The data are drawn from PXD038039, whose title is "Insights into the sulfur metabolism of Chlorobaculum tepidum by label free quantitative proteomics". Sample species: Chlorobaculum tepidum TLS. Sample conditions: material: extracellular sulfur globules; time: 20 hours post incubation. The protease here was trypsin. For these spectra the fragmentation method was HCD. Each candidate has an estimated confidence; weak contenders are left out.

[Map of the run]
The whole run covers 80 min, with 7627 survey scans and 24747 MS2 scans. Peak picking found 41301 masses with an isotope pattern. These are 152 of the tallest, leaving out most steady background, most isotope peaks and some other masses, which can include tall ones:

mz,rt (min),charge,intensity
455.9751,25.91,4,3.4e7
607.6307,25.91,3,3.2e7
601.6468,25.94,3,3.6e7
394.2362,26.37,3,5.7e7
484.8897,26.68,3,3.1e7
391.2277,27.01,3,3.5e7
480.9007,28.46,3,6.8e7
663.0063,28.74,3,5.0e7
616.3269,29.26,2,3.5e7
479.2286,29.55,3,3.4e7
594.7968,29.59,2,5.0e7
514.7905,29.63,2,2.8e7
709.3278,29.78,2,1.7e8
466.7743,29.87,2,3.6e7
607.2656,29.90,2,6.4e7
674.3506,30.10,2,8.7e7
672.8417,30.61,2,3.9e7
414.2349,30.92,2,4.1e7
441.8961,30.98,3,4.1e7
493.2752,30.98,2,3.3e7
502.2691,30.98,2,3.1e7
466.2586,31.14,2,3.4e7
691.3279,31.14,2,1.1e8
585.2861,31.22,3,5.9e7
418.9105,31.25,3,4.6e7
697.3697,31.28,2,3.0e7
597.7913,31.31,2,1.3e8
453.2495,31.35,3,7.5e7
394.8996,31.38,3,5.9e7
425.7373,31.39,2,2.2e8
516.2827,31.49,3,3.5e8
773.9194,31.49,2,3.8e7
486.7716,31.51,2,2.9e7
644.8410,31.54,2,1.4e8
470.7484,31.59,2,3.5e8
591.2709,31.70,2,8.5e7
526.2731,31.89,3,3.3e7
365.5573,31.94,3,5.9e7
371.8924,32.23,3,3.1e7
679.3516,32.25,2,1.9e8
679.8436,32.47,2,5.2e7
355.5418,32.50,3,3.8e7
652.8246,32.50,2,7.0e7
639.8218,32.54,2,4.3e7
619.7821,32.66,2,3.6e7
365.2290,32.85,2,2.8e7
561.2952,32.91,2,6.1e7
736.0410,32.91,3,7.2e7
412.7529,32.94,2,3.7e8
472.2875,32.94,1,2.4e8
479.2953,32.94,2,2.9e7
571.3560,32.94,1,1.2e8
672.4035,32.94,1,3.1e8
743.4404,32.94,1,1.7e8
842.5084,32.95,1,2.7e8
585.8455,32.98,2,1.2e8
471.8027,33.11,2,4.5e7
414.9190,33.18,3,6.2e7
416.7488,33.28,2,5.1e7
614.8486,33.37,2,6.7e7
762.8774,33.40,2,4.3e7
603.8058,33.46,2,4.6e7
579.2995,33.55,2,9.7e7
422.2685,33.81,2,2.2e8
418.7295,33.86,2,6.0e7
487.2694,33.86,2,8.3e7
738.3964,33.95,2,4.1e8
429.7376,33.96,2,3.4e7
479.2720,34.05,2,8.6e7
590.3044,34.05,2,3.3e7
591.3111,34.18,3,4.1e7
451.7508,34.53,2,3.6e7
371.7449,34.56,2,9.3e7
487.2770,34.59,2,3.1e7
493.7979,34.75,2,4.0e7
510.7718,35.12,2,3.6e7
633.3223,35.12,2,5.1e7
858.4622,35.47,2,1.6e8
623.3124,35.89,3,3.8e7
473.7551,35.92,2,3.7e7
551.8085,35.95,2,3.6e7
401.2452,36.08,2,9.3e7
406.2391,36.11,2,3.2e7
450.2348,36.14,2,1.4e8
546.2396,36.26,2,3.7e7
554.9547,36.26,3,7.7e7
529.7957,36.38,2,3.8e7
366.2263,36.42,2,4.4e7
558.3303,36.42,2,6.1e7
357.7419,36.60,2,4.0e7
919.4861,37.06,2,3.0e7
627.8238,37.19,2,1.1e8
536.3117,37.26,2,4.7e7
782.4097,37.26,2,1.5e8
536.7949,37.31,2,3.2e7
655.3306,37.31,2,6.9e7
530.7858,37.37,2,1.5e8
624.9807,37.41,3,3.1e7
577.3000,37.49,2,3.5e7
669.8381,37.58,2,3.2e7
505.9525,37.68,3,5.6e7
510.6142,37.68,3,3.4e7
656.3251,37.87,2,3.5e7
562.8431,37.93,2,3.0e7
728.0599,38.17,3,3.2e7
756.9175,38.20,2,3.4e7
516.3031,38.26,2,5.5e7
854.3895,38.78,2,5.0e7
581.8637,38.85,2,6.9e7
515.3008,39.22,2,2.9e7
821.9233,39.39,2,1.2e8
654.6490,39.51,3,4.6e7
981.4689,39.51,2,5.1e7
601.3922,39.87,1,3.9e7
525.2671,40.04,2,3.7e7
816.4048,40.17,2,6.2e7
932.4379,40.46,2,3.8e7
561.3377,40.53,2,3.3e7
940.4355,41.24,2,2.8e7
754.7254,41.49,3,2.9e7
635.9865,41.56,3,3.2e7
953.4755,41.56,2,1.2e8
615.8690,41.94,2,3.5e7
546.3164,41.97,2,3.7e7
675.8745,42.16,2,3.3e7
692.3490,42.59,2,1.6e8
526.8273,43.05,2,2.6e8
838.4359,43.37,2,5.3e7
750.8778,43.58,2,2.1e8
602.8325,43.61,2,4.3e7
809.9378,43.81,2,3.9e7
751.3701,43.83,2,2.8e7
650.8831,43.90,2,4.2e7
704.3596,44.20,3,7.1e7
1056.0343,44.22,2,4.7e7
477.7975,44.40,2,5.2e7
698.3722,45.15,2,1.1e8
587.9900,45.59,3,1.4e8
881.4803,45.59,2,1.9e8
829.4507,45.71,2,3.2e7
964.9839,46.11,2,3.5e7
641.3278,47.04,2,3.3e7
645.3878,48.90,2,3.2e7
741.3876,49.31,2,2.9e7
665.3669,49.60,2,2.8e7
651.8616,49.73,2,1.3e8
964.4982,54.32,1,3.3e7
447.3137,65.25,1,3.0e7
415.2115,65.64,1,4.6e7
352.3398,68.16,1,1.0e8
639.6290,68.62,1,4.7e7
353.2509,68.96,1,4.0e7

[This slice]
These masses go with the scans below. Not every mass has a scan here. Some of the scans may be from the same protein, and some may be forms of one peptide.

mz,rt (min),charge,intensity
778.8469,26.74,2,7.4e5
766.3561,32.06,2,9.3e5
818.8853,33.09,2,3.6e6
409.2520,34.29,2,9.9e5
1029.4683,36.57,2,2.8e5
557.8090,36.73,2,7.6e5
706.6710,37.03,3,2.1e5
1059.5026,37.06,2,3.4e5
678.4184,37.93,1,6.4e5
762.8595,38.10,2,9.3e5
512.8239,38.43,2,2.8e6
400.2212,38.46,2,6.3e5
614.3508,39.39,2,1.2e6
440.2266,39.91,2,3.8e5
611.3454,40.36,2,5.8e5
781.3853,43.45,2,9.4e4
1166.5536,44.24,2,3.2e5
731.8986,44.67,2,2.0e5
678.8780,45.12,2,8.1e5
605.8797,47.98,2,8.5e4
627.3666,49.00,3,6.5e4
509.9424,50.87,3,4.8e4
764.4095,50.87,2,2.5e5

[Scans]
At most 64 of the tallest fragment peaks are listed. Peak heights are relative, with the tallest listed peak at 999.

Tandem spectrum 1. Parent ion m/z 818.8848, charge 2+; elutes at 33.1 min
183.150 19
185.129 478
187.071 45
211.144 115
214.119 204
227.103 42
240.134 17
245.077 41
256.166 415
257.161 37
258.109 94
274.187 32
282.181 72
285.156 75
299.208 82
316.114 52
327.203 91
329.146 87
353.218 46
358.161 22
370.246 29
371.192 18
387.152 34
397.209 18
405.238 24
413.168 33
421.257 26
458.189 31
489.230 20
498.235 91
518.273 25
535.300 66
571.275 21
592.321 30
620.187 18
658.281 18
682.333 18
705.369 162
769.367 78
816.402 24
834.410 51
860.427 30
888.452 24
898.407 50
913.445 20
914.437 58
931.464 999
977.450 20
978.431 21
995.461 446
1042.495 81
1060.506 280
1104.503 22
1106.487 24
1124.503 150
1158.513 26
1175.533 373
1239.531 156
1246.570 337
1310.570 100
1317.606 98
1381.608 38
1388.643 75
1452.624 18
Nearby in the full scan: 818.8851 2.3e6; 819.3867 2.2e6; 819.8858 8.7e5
What each peak is: y2 +VR at 274.187; y3 +F at 421.257; y4 +N at 535.300; y5 +M[Oxidation] at 682.333; y6 +S at 769.367; y7 +E at 898.407; y8 +P at 995.461; y8²⁺ at 498.235; y9 +E at 1124.503; y10 +D at 1239.531; y11 +A at 1310.570; y12 +A at 1381.608; b2 +LA at 185.129; b3 +A at 256.166; b4 +A at 327.203; y2-NH3 at 257.161; y4-NH3 at 518.273; y6-CH4SO at 705.369; y7-CH4SO at 834.410; y8-CH4SO at 931.464; y8-H2O at 977.450; y8-NH3 at 978.431; y8-H2O²⁺ at 489.230; y9-CH4SO at 1060.506; y9-H2O at 1106.487; y10-CH4SO at 1175.533; y11-CH4SO at 1246.570; y12-CH4SO at 1317.606; y13-CH4SO at 1388.643; a4 at 299.208; internal-AAA at 214.119; internal-AAD at 258.109; internal-AAAA at 285.156; internal-ADE at 316.114; internal-AAAD at 329.146; internal-AADE at 387.152; internal-ADEP at 413.168
Top hit: LAAAADEPESM[Oxidation]NFVR (almost certain, 99%)

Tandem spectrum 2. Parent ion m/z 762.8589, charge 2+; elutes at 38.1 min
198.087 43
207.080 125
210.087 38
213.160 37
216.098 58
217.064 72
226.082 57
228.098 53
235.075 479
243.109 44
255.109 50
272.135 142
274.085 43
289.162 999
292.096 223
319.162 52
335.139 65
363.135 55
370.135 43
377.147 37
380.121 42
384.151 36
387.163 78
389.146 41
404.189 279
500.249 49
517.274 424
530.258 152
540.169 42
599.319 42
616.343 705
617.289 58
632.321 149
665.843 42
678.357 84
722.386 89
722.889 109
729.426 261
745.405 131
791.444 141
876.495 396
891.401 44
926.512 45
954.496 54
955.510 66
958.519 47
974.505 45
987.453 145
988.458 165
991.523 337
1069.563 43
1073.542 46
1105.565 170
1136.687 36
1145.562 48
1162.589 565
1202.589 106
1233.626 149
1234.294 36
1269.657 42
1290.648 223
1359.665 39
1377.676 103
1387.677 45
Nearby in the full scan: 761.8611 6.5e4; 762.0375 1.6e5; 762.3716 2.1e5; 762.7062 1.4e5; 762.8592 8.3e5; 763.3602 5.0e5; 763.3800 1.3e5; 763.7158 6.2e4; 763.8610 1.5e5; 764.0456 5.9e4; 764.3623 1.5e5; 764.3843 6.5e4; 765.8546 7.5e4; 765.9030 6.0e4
What each peak is: y2 +NR at 289.162; y3 +D at 404.189; y4 +I at 517.274; y5 +V at 616.343; y6 +I at 729.426; y7 +F at 876.495; y8 +D at 991.523; y9 +N at 1105.565; y10 +G at 1162.589; y11 +A at 1233.626; y12 +G at 1290.648; y13 +S at 1377.676; b2 +M[Oxidation]S at 235.075; b3 +G at 292.096; b4 +A at 363.135; y2-NH3 at 272.135; y3-NH3 at 387.163; y4-NH3 at 500.249; y5-NH3 at 599.319; y10-NH3 at 1145.562; y13-H2O at 1359.665; b2-H2O at 217.064; b3-CH4SO at 228.098; b3-H2O at 274.085; a2 at 207.080; a4 at 335.139; internal-SGA-H2O at 198.087; internal-IV at 213.160; internal-SGA at 216.098; internal-AGN at 243.109; internal-NDF at 377.147
Top hit: M[Oxidation]SGAGNDFIVIDNR (almost certain, 99%)

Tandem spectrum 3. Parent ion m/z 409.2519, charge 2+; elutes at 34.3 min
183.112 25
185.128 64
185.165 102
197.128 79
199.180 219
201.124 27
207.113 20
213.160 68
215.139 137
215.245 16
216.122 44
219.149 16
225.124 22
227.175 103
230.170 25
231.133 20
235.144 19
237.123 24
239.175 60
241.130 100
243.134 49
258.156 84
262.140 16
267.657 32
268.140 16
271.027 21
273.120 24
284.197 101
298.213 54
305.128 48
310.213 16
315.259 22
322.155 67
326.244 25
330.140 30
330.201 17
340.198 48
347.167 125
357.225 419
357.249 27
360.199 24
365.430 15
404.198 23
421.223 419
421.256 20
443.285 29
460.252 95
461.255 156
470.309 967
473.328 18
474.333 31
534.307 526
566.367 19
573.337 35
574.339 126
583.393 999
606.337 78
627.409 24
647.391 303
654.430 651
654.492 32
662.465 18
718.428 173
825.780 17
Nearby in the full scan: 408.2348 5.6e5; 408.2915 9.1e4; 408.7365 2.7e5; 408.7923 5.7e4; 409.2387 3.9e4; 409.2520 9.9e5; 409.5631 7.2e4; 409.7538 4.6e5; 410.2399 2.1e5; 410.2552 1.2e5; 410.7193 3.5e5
What each peak is: y2 +M[Oxidation]R at 322.155; y3 +V at 421.223; y4 +L at 534.307; y4²⁺ at 267.657; y5 +I at 647.391; y6 +A at 718.428; b3 +VAI at 284.197; y2-CH4SO at 258.156; y2-NH3 at 305.128; y3-CH4SO at 357.225; y3-NH3 at 404.198; y4-CH4SO at 470.309; y5-CH4SO at 583.393; y6-CH4SO at 654.430; internal-AIL at 298.213; internal-ILV at 326.244
Top hit: VAILVM[Oxidation]R (almost certain, 99%)

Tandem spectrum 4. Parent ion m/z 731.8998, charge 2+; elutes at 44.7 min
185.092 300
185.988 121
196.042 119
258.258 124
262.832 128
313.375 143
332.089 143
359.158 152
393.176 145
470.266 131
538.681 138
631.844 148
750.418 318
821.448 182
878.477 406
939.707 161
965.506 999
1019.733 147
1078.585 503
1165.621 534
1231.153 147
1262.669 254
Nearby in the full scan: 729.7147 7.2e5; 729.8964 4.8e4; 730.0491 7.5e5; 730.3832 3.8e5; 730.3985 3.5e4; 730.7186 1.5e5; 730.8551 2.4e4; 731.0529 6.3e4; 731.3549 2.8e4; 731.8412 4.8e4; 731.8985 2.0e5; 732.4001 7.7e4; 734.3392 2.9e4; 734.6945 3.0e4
What each peak is: y6 at 750.418; y7 +A at 821.448; y8 +G at 878.477; y9 +S at 965.506; y10 +I at 1078.585; y11 +S at 1165.621; y12 +P at 1262.669; y12²⁺ at 631.844; internal-PS at 185.092
Top hit: VTPSISGALYDAIR (almost certain, 99%)

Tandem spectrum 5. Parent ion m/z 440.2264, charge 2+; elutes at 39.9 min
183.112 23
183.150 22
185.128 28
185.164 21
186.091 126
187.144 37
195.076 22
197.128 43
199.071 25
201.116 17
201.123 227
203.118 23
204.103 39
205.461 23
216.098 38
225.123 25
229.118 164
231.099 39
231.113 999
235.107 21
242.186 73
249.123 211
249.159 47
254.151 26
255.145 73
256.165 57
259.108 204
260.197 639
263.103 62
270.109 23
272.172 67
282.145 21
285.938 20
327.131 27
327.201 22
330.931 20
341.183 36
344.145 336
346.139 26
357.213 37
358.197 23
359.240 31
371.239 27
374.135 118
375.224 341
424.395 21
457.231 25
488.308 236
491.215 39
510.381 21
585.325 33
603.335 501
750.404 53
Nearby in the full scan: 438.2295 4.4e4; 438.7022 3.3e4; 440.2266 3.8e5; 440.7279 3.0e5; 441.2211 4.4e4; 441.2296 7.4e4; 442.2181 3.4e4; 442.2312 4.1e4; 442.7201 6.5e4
What each peak is: y2 +LK at 260.197; y3 +D at 375.224; y4 +L at 488.308; y5 +D at 603.335; y6 +F at 750.404; y2-H2O at 242.186; y3-H2O at 357.213; y3-NH3 at 358.197; y5-H2O at 585.325; b2-H2O at 259.108; b3-H2O at 374.135; a2 at 249.123; internal-DL-CO at 201.123; internal-DL at 229.118; internal-FD-CO at 235.107; internal-FD at 263.103; internal-DLD at 344.145; internal-DLDL at 457.231; internal-FDLD at 491.215
Top hit: EFDLDLK (almost certain, 99%)

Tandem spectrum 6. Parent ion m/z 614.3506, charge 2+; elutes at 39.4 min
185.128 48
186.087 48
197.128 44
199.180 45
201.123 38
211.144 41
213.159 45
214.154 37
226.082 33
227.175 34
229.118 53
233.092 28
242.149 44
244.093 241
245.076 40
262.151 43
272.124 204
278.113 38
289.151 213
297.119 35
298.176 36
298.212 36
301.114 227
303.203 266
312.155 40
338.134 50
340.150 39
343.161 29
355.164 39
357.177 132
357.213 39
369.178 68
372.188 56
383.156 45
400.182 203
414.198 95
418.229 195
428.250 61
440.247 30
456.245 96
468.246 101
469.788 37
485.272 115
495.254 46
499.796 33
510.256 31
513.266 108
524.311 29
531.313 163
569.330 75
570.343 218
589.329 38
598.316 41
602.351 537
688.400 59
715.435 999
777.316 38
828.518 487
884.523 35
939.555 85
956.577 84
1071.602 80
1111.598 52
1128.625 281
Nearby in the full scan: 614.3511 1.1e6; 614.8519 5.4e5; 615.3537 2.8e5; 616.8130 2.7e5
What each peak is: y3 +GVK at 303.203; y4 +D at 418.229; y5 +I at 531.313; y6 +A at 602.351; y7 +I at 715.435; y8 +I at 828.518; y9 +Q at 956.577; y10 +D at 1071.602; y11 +G at 1128.625; b3 +VGD at 272.124; b4 +Q at 400.182; b5 +I at 513.266; y9-NH3 at 939.555; y9-H2O²⁺ at 469.788; y11-NH3 at 1111.598; b4-NH3 at 383.156; b5-H2O at 495.254; a4 at 372.188; a5 at 485.272; internal-IA at 185.128; internal-II-CO at 199.180; internal-ID-CO at 201.123; internal-QI-CO at 214.154; internal-II at 227.175; internal-ID at 229.118; internal-QI at 242.149; internal-DQ at 244.093; internal-IIA at 298.212; internal-GDQ at 301.114; internal-DQI at 357.177; internal-GDQI at 414.198
Top hit: VGDQIIAIDGVK (almost certain, 99%)

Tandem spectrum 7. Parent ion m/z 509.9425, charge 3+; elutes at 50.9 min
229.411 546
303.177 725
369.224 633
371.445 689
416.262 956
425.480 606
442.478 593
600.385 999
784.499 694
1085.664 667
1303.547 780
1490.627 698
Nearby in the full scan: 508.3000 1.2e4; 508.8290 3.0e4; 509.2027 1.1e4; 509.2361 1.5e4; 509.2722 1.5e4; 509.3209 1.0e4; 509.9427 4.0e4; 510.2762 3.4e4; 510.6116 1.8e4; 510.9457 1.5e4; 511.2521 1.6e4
What each peak is: y3 +GAR at 303.177; y4 +L at 416.262; y6 +AL at 600.385; y8 +AL at 784.499
Top hit: SDGEGVAQALALLGAR (highly likely, 90%)

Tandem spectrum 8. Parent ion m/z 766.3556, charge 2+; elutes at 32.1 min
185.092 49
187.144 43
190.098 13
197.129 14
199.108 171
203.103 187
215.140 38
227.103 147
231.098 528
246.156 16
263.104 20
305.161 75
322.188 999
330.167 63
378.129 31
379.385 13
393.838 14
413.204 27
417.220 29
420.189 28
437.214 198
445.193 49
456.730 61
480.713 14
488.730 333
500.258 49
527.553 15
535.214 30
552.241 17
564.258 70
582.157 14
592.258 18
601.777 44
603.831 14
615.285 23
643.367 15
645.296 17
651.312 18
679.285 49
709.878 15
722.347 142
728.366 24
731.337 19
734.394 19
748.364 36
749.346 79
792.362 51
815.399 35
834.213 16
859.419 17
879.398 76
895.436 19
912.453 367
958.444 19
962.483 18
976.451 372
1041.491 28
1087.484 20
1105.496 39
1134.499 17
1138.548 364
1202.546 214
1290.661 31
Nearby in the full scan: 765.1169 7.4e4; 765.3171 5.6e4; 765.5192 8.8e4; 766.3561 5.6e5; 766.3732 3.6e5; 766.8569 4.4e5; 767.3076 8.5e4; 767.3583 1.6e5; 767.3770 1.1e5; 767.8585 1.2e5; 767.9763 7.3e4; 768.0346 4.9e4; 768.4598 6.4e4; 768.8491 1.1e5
What each peak is: y3 +NQR at 417.220; y4 +M[Oxidation] at 564.258; y5 +D at 679.285; y6 +L at 792.362; y7 +S at 879.398; y8 +P at 976.451; y8²⁺ at 488.730; y9 +E at 1105.496; y10 +P at 1202.546; y10²⁺ at 601.777; y11²⁺ +V at 651.312; b2 +TE at 231.098; b3 +V at 330.167; y4-CH4SO at 500.258; y5-CH4SO at 615.285; y6-CH4SO at 728.366; y7-CH4SO at 815.399; y8-CH4SO at 912.453; y8-H2O at 958.444; y8-CH4SO²⁺ at 456.730; y9-CH4SO at 1041.491; y9-H2O at 1087.484; y10-CH4SO at 1138.548; a2 at 203.103; internal-PS at 185.092; internal-VP at 197.129; internal-PE-CO at 199.108; internal-PE at 227.103; internal-PSLD at 413.204
Top hit: TEVPEPSLDM[Oxidation]NQR (almost certain, 99%)

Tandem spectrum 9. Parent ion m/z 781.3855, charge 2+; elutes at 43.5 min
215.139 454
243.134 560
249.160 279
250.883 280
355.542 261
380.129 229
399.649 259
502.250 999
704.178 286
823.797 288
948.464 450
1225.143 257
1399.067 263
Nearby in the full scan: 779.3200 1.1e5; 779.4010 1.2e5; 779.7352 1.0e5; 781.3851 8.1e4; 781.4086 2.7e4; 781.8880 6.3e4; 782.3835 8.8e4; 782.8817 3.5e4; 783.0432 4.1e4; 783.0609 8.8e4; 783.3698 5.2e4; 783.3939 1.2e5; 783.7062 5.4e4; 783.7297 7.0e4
What each peak is: y4 at 502.250; y8 at 948.464; b2 +IE at 243.134; a2 at 215.139
Top hit: IEEELGELFPEEK (highly likely, 90%)

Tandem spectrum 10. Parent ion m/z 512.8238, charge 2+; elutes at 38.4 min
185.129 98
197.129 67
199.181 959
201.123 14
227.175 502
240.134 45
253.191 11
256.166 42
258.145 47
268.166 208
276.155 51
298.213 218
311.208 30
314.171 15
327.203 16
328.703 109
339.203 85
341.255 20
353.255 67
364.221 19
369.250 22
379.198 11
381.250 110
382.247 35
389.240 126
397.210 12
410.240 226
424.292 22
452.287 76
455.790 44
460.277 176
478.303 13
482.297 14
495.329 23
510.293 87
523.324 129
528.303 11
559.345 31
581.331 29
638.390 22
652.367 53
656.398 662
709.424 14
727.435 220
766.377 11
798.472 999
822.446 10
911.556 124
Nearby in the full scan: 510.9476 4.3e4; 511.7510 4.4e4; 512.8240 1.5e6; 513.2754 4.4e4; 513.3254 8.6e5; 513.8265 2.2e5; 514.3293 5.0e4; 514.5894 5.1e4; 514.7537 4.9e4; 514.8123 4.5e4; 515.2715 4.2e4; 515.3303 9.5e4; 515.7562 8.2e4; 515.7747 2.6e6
What each peak is: y2 +EK at 276.155; y3 +I at 389.240; y4 +A at 460.277; y5 +V at 559.345; y6 +P at 656.398; y6²⁺ at 328.703; y7 +A at 727.435; y7²⁺ at 364.221; y8 +A at 798.472; y9 +L at 911.556; b2 +LL at 227.175; b3 +A at 298.213; b4 +A at 369.250; y2-H2O at 258.145; y6-H2O at 638.390; y7-H2O at 709.424; a2 at 199.181; a4 at 341.255; internal-LA at 185.129; internal-PV at 197.129; internal-AAP at 240.134; internal-LAA at 256.166; internal-APV at 268.166; internal-AIE at 314.171; internal-AAPV at 339.203; internal-PVAI at 381.250; internal-PVAIE at 510.293
Top hit: LLAAPVAIEK (almost certain, 99%)

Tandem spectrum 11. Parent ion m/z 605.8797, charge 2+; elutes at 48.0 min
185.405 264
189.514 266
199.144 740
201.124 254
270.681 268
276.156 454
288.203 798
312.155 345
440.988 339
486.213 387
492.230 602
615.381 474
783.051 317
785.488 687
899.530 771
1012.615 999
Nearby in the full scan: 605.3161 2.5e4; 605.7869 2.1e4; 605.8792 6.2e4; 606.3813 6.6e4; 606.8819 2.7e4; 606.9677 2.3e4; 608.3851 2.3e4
What each peak is: y2 +LR at 288.203; y5 +VLD at 615.381; y7 +GI at 785.488; y8 +N at 899.530; y9 +L at 1012.615; b2 +VV at 199.144
Top hit: VVLNGIVLDLR (almost certain, 99%)

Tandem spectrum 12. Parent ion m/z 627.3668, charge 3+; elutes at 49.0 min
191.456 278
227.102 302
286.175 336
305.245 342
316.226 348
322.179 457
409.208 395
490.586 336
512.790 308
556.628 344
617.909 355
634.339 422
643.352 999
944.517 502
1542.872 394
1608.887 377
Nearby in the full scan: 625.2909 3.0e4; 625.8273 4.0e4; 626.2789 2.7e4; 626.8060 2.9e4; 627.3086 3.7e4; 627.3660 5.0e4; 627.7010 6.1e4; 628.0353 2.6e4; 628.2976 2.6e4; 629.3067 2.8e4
What each peak is: y6 at 643.352; y6²⁺ at 322.179; y9 +SLT at 944.517; b3 +TAI at 286.175
Top hit: TAIVLVPEISLTPQTAAR (about even, 60%); else other (about even, 40%)

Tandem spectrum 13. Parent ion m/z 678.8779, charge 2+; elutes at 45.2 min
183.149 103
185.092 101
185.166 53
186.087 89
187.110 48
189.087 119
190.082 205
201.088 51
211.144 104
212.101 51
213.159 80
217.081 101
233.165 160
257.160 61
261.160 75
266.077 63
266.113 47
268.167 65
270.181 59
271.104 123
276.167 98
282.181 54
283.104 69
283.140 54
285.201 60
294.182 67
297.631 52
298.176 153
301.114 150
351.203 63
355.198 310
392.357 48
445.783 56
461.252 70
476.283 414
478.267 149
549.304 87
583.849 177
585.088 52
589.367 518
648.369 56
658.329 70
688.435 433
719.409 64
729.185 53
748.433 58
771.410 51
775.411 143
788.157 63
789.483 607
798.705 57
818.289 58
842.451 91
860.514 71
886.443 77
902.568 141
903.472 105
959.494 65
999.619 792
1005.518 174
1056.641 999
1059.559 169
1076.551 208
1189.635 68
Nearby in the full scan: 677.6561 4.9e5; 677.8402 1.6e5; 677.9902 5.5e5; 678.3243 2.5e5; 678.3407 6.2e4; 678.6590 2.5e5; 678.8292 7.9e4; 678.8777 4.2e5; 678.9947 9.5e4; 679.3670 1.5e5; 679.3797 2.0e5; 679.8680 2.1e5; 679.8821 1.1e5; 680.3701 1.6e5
What each peak is: y2 +TR at 276.167; y4 +SL at 476.283; y5 +I at 589.367; y6 +V at 688.435; y7 +T at 789.483; y8 +L at 902.568; y9 +P at 999.619; y10 +G at 1056.641; b3 +DGQ at 301.114; y11-H2O²⁺ at 583.849; b3-H2O at 283.104; internal-PL-CO at 183.149; internal-VI-CO at 185.166; internal-GQ at 186.087; internal-PL at 211.144; internal-VI at 213.159; internal-GPL at 268.167; internal-QGP at 283.140
Top hit: DGQGPLTVISLTR (almost certain, 99%)

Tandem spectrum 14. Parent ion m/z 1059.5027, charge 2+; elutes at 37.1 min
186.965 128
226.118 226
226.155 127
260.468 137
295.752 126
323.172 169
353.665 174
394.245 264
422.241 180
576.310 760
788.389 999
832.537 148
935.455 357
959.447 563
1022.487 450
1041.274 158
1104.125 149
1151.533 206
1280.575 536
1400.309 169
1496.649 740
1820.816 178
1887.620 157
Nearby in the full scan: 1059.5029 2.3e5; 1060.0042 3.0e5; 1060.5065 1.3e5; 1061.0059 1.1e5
What each peak is: y6 at 576.310; y8 +PD at 788.389; y9 +F at 935.455; y10 +S at 1022.487; y11 +E at 1151.533; y12 +E at 1280.575; y14 +SE at 1496.649; y18 at 1820.816; y19²⁺ +P at 959.447; internal-PAG at 226.118; internal-PAGP at 323.172; internal-PAGPV at 422.241
Top hit: TVPAGPVSEEESFPDSAVSGR (highly likely, 90%)

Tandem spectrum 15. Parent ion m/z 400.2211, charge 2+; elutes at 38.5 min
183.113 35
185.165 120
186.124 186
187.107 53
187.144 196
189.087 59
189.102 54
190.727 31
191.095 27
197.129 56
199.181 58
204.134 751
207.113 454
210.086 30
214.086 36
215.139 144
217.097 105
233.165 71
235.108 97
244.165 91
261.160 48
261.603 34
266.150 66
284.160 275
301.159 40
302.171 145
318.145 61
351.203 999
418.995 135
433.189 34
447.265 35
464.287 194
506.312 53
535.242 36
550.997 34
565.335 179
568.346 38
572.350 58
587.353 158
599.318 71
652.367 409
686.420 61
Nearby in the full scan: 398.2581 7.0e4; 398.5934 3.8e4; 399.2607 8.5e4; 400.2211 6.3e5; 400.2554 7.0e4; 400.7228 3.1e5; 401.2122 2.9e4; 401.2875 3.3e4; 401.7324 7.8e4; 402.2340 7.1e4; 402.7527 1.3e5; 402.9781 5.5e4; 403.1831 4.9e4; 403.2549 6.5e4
What each peak is: y2 +GK at 204.134; y3 +F at 351.203; y4 +L at 464.287; y5 +T at 565.335; y6 +S at 652.367; b2 +FS at 235.108; y2-H2O at 186.124; y2-NH3 at 187.107; y4-NH3 at 447.265; b2-H2O at 217.097; b3-H2O at 318.145; a2 at 207.113; internal-TL-CO at 187.144; internal-ST at 189.087; internal-TL-H2O at 197.129; internal-TL at 215.139; internal-LF-CO at 233.165; internal-LF at 261.160; internal-STL-H2O at 284.160; internal-STL at 302.171
Top hit: FSTLFGK (almost certain, 99%)

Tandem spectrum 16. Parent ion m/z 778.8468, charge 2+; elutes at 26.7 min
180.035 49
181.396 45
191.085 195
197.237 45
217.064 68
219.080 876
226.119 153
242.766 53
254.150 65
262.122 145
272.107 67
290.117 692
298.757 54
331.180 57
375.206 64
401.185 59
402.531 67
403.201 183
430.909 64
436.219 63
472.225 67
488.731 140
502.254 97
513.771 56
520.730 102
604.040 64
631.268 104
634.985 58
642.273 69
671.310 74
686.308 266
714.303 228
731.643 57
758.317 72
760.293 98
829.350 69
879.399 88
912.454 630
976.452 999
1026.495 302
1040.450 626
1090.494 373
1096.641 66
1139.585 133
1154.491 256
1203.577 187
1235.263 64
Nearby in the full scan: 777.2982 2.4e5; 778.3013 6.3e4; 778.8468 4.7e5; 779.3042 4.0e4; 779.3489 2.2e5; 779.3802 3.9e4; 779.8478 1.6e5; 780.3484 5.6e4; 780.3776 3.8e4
What each peak is: y6 at 758.317; y7 +A at 829.350; y9 +PN at 1040.450; y9²⁺ at 520.730; y10 +N at 1154.491; b2 +M[Oxidation]A at 219.080; b3 +A at 290.117; b4 +L at 403.201; b3-CH4SO at 226.119; b3-H2O at 272.107; a2 at 191.085; a3 at 262.122; a4 at 375.206
Top hit: M[Oxidation]AALNPNATMSM[Dioxidation]TR (less likely, 20%); else M[Oxidation]AALNPNATM[Dioxidation]SMTR (less likely, 15%); else other (more likely than not, 65%)

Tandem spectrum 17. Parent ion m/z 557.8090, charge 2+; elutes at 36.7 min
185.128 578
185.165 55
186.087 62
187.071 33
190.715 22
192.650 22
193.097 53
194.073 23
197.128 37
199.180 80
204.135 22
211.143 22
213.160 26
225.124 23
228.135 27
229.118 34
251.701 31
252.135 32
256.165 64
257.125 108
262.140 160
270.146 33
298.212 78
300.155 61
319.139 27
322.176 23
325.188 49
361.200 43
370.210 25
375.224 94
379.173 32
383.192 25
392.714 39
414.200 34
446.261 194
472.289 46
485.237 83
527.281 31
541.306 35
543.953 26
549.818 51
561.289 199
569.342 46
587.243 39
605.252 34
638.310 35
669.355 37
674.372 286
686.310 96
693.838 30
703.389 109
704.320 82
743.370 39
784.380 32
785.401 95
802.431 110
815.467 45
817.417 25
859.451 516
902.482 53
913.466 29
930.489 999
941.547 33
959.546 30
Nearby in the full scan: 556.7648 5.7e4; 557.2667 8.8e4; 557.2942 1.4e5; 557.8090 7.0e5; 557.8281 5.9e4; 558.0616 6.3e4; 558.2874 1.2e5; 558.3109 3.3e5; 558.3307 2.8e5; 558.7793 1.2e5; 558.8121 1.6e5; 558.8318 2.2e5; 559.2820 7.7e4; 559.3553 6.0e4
What each peak is: y2 +DK at 262.140; y3 +L at 375.224; y4 +A at 446.261; y5 +D at 561.289; y6 +L at 674.372; y7 +Q at 802.431; y8 +G at 859.451; y9 +A at 930.489; b2 +AL at 185.128; b3 +A at 256.165; b7 at 669.355; y7-NH3 at 785.401; y7-H2O²⁺ at 392.714; y9-NH3 at 913.466; internal-GQ at 186.087; internal-DA at 187.071; internal-LD at 229.118; internal-AGQ at 257.125; internal-LDA at 300.155; internal-LAGQ at 370.210; internal-GQLD at 414.200
Top hit: ALAGQLDALDK (almost certain, 99%)

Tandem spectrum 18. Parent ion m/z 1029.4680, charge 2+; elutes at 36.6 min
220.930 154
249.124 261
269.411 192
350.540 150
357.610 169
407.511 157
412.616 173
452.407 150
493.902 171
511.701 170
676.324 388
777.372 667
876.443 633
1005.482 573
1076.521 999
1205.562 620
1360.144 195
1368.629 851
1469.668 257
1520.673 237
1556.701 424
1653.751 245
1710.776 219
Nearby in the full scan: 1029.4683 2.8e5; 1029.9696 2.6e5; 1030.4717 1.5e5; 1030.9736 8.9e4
What each peak is: y6 at 676.324; y7 +T at 777.372; y8 +V at 876.443; y9 +E at 1005.482; y10 +A at 1076.521; y11 +E at 1205.562; y12 +Y at 1368.629; y13 +T at 1469.668; y14 +S at 1556.701; y15 +P at 1653.751; y16 +G at 1710.776; a2 at 249.124
Top hit: FEAGPSTYEAEVTGEESVR (almost certain, 99%)

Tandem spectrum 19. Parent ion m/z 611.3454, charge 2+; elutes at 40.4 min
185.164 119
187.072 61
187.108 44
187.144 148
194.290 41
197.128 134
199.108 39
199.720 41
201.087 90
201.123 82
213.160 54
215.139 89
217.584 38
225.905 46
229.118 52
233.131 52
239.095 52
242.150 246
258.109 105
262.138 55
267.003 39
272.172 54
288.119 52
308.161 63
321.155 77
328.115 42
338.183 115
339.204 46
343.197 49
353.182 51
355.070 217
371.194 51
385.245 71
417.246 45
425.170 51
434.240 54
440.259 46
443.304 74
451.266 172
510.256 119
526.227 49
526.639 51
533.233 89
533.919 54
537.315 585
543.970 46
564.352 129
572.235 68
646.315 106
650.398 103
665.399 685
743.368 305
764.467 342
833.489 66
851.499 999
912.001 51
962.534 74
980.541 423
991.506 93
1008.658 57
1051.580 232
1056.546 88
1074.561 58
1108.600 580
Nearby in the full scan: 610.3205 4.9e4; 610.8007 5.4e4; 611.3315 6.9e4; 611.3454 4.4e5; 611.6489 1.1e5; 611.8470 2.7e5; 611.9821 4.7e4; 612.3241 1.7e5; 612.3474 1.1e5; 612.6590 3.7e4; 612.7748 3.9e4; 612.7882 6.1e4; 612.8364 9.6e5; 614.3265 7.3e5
What each peak is: y2 +YR at 338.183; y3 +L at 451.266; y4 +I at 564.352; y5 +T at 665.399; y6 +V at 764.467; y7 +S at 851.499; y8 +E at 980.541; y9 +A at 1051.580; y10 +G at 1108.600; b3 +LGA at 242.150; b4 +E at 371.194; y2-NH3 at 321.155; y3-NH3 at 434.240; y7-H2O at 833.489; y7-H2O²⁺ at 417.246; y8-H2O at 962.534; b4-H2O at 353.182; a4 at 343.197; internal-SV at 187.108; internal-TI-CO at 187.144; internal-TI-H2O at 197.128; internal-AE at 201.087; internal-VT at 201.123; internal-TI at 215.139; internal-GAE at 258.109; internal-AES at 288.119
Top hit: LGAESVTILYR (almost certain, 99%)

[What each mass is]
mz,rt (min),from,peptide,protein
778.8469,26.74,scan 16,M[Oxidation]AALNPNATMSM[Dioxidation]TR (only a guess),"bchH-1, if the peptide is right"
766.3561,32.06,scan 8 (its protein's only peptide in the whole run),TEVPEPSLDM[Oxidation]NQR,cysE (rests on one peptide)
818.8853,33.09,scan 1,LAAAADEPESM[Oxidation]NFVR,bchH-1
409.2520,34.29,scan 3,VAILVM[Oxidation]R,bchH-1
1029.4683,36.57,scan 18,FEAGPSTYEAEVTGEESVR,dapF
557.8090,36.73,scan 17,ALAGQLDALDK,ctpA-2
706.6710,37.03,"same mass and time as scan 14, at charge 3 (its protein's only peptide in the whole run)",TVPAGPVSEEESFPDSAVSGR,DUF1997 domain-containing protein (Q8KAV0) (rests on one peptide)
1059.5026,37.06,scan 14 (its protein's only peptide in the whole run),TVPAGPVSEEESFPDSAVSGR,DUF1997 domain-containing protein (Q8KAV0) (rests on one peptide)
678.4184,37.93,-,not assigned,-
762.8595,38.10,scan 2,M[Oxidation]SGAGNDFIVIDNR,dapF
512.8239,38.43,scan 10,LLAAPVAIEK,"Glutamate synthase, small subunit, putative (Q8KFP0)"
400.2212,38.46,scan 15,FSTLFGK,"Glutamate synthase, small subunit, putative (Q8KFP0)"
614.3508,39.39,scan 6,VGDQIIAIDGVK,ctpA-2
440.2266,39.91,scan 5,EFDLDLK,bchH-1
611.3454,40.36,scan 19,LGAESVTILYR,"Glutamate synthase, small subunit, putative (Q8KFP0)"
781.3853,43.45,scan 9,IEEELGELFPEEK,priA
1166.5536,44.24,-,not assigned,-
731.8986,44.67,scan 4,VTPSISGALYDAIR,priA
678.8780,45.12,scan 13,DGQGPLTVISLTR,ctpA-2
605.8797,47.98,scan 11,VVLNGIVLDLR,ctpA-2
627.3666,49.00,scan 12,TAIVLVPEISLTPQTAAR (uncertain),"priA, if the peptide is right"
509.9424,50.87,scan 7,SDGEGVAQALALLGAR,bchH-1
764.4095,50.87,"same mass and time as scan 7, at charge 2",SDGEGVAQALALLGAR,bchH-1

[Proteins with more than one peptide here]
- Scans 1, 3, 5 and 7: 4 peptides of magnesium chelatase (bchH-1, Q8KB39). These scans cover residues 26-32, 239-245, 935-950 and 1002-1016 of its 1278 residues. Scan 16 may belong here too.
- Scans 2 and 18: 2 peptides of Diaminopimelate epimerase (dapF, Q8KAX9). These scans cover residues 1-14 and 91-109 of its 257 residues.
- Scans 4 and 9: 2 peptides of Replication restart protein PriA (priA, Q8KD67). These scans cover residues 478-491 and 573-585 of its 811 residues. Scan 12 may belong here too.
- Scans 6, 11, 13 and 17: 4 peptides of Carboxyl-terminal protease (ctpA-2, Q8KAA8). These scans cover residues 147-158, 186-198, 247-257 and 500-510 of its 574 residues.
- Scans 10, 15 and 19: 3 peptides of Glutamate synthase, small subunit, putative (CT0282, Q8KFP0). These scans cover residues 190-196, 273-283 and 308-317 of its 582 residues.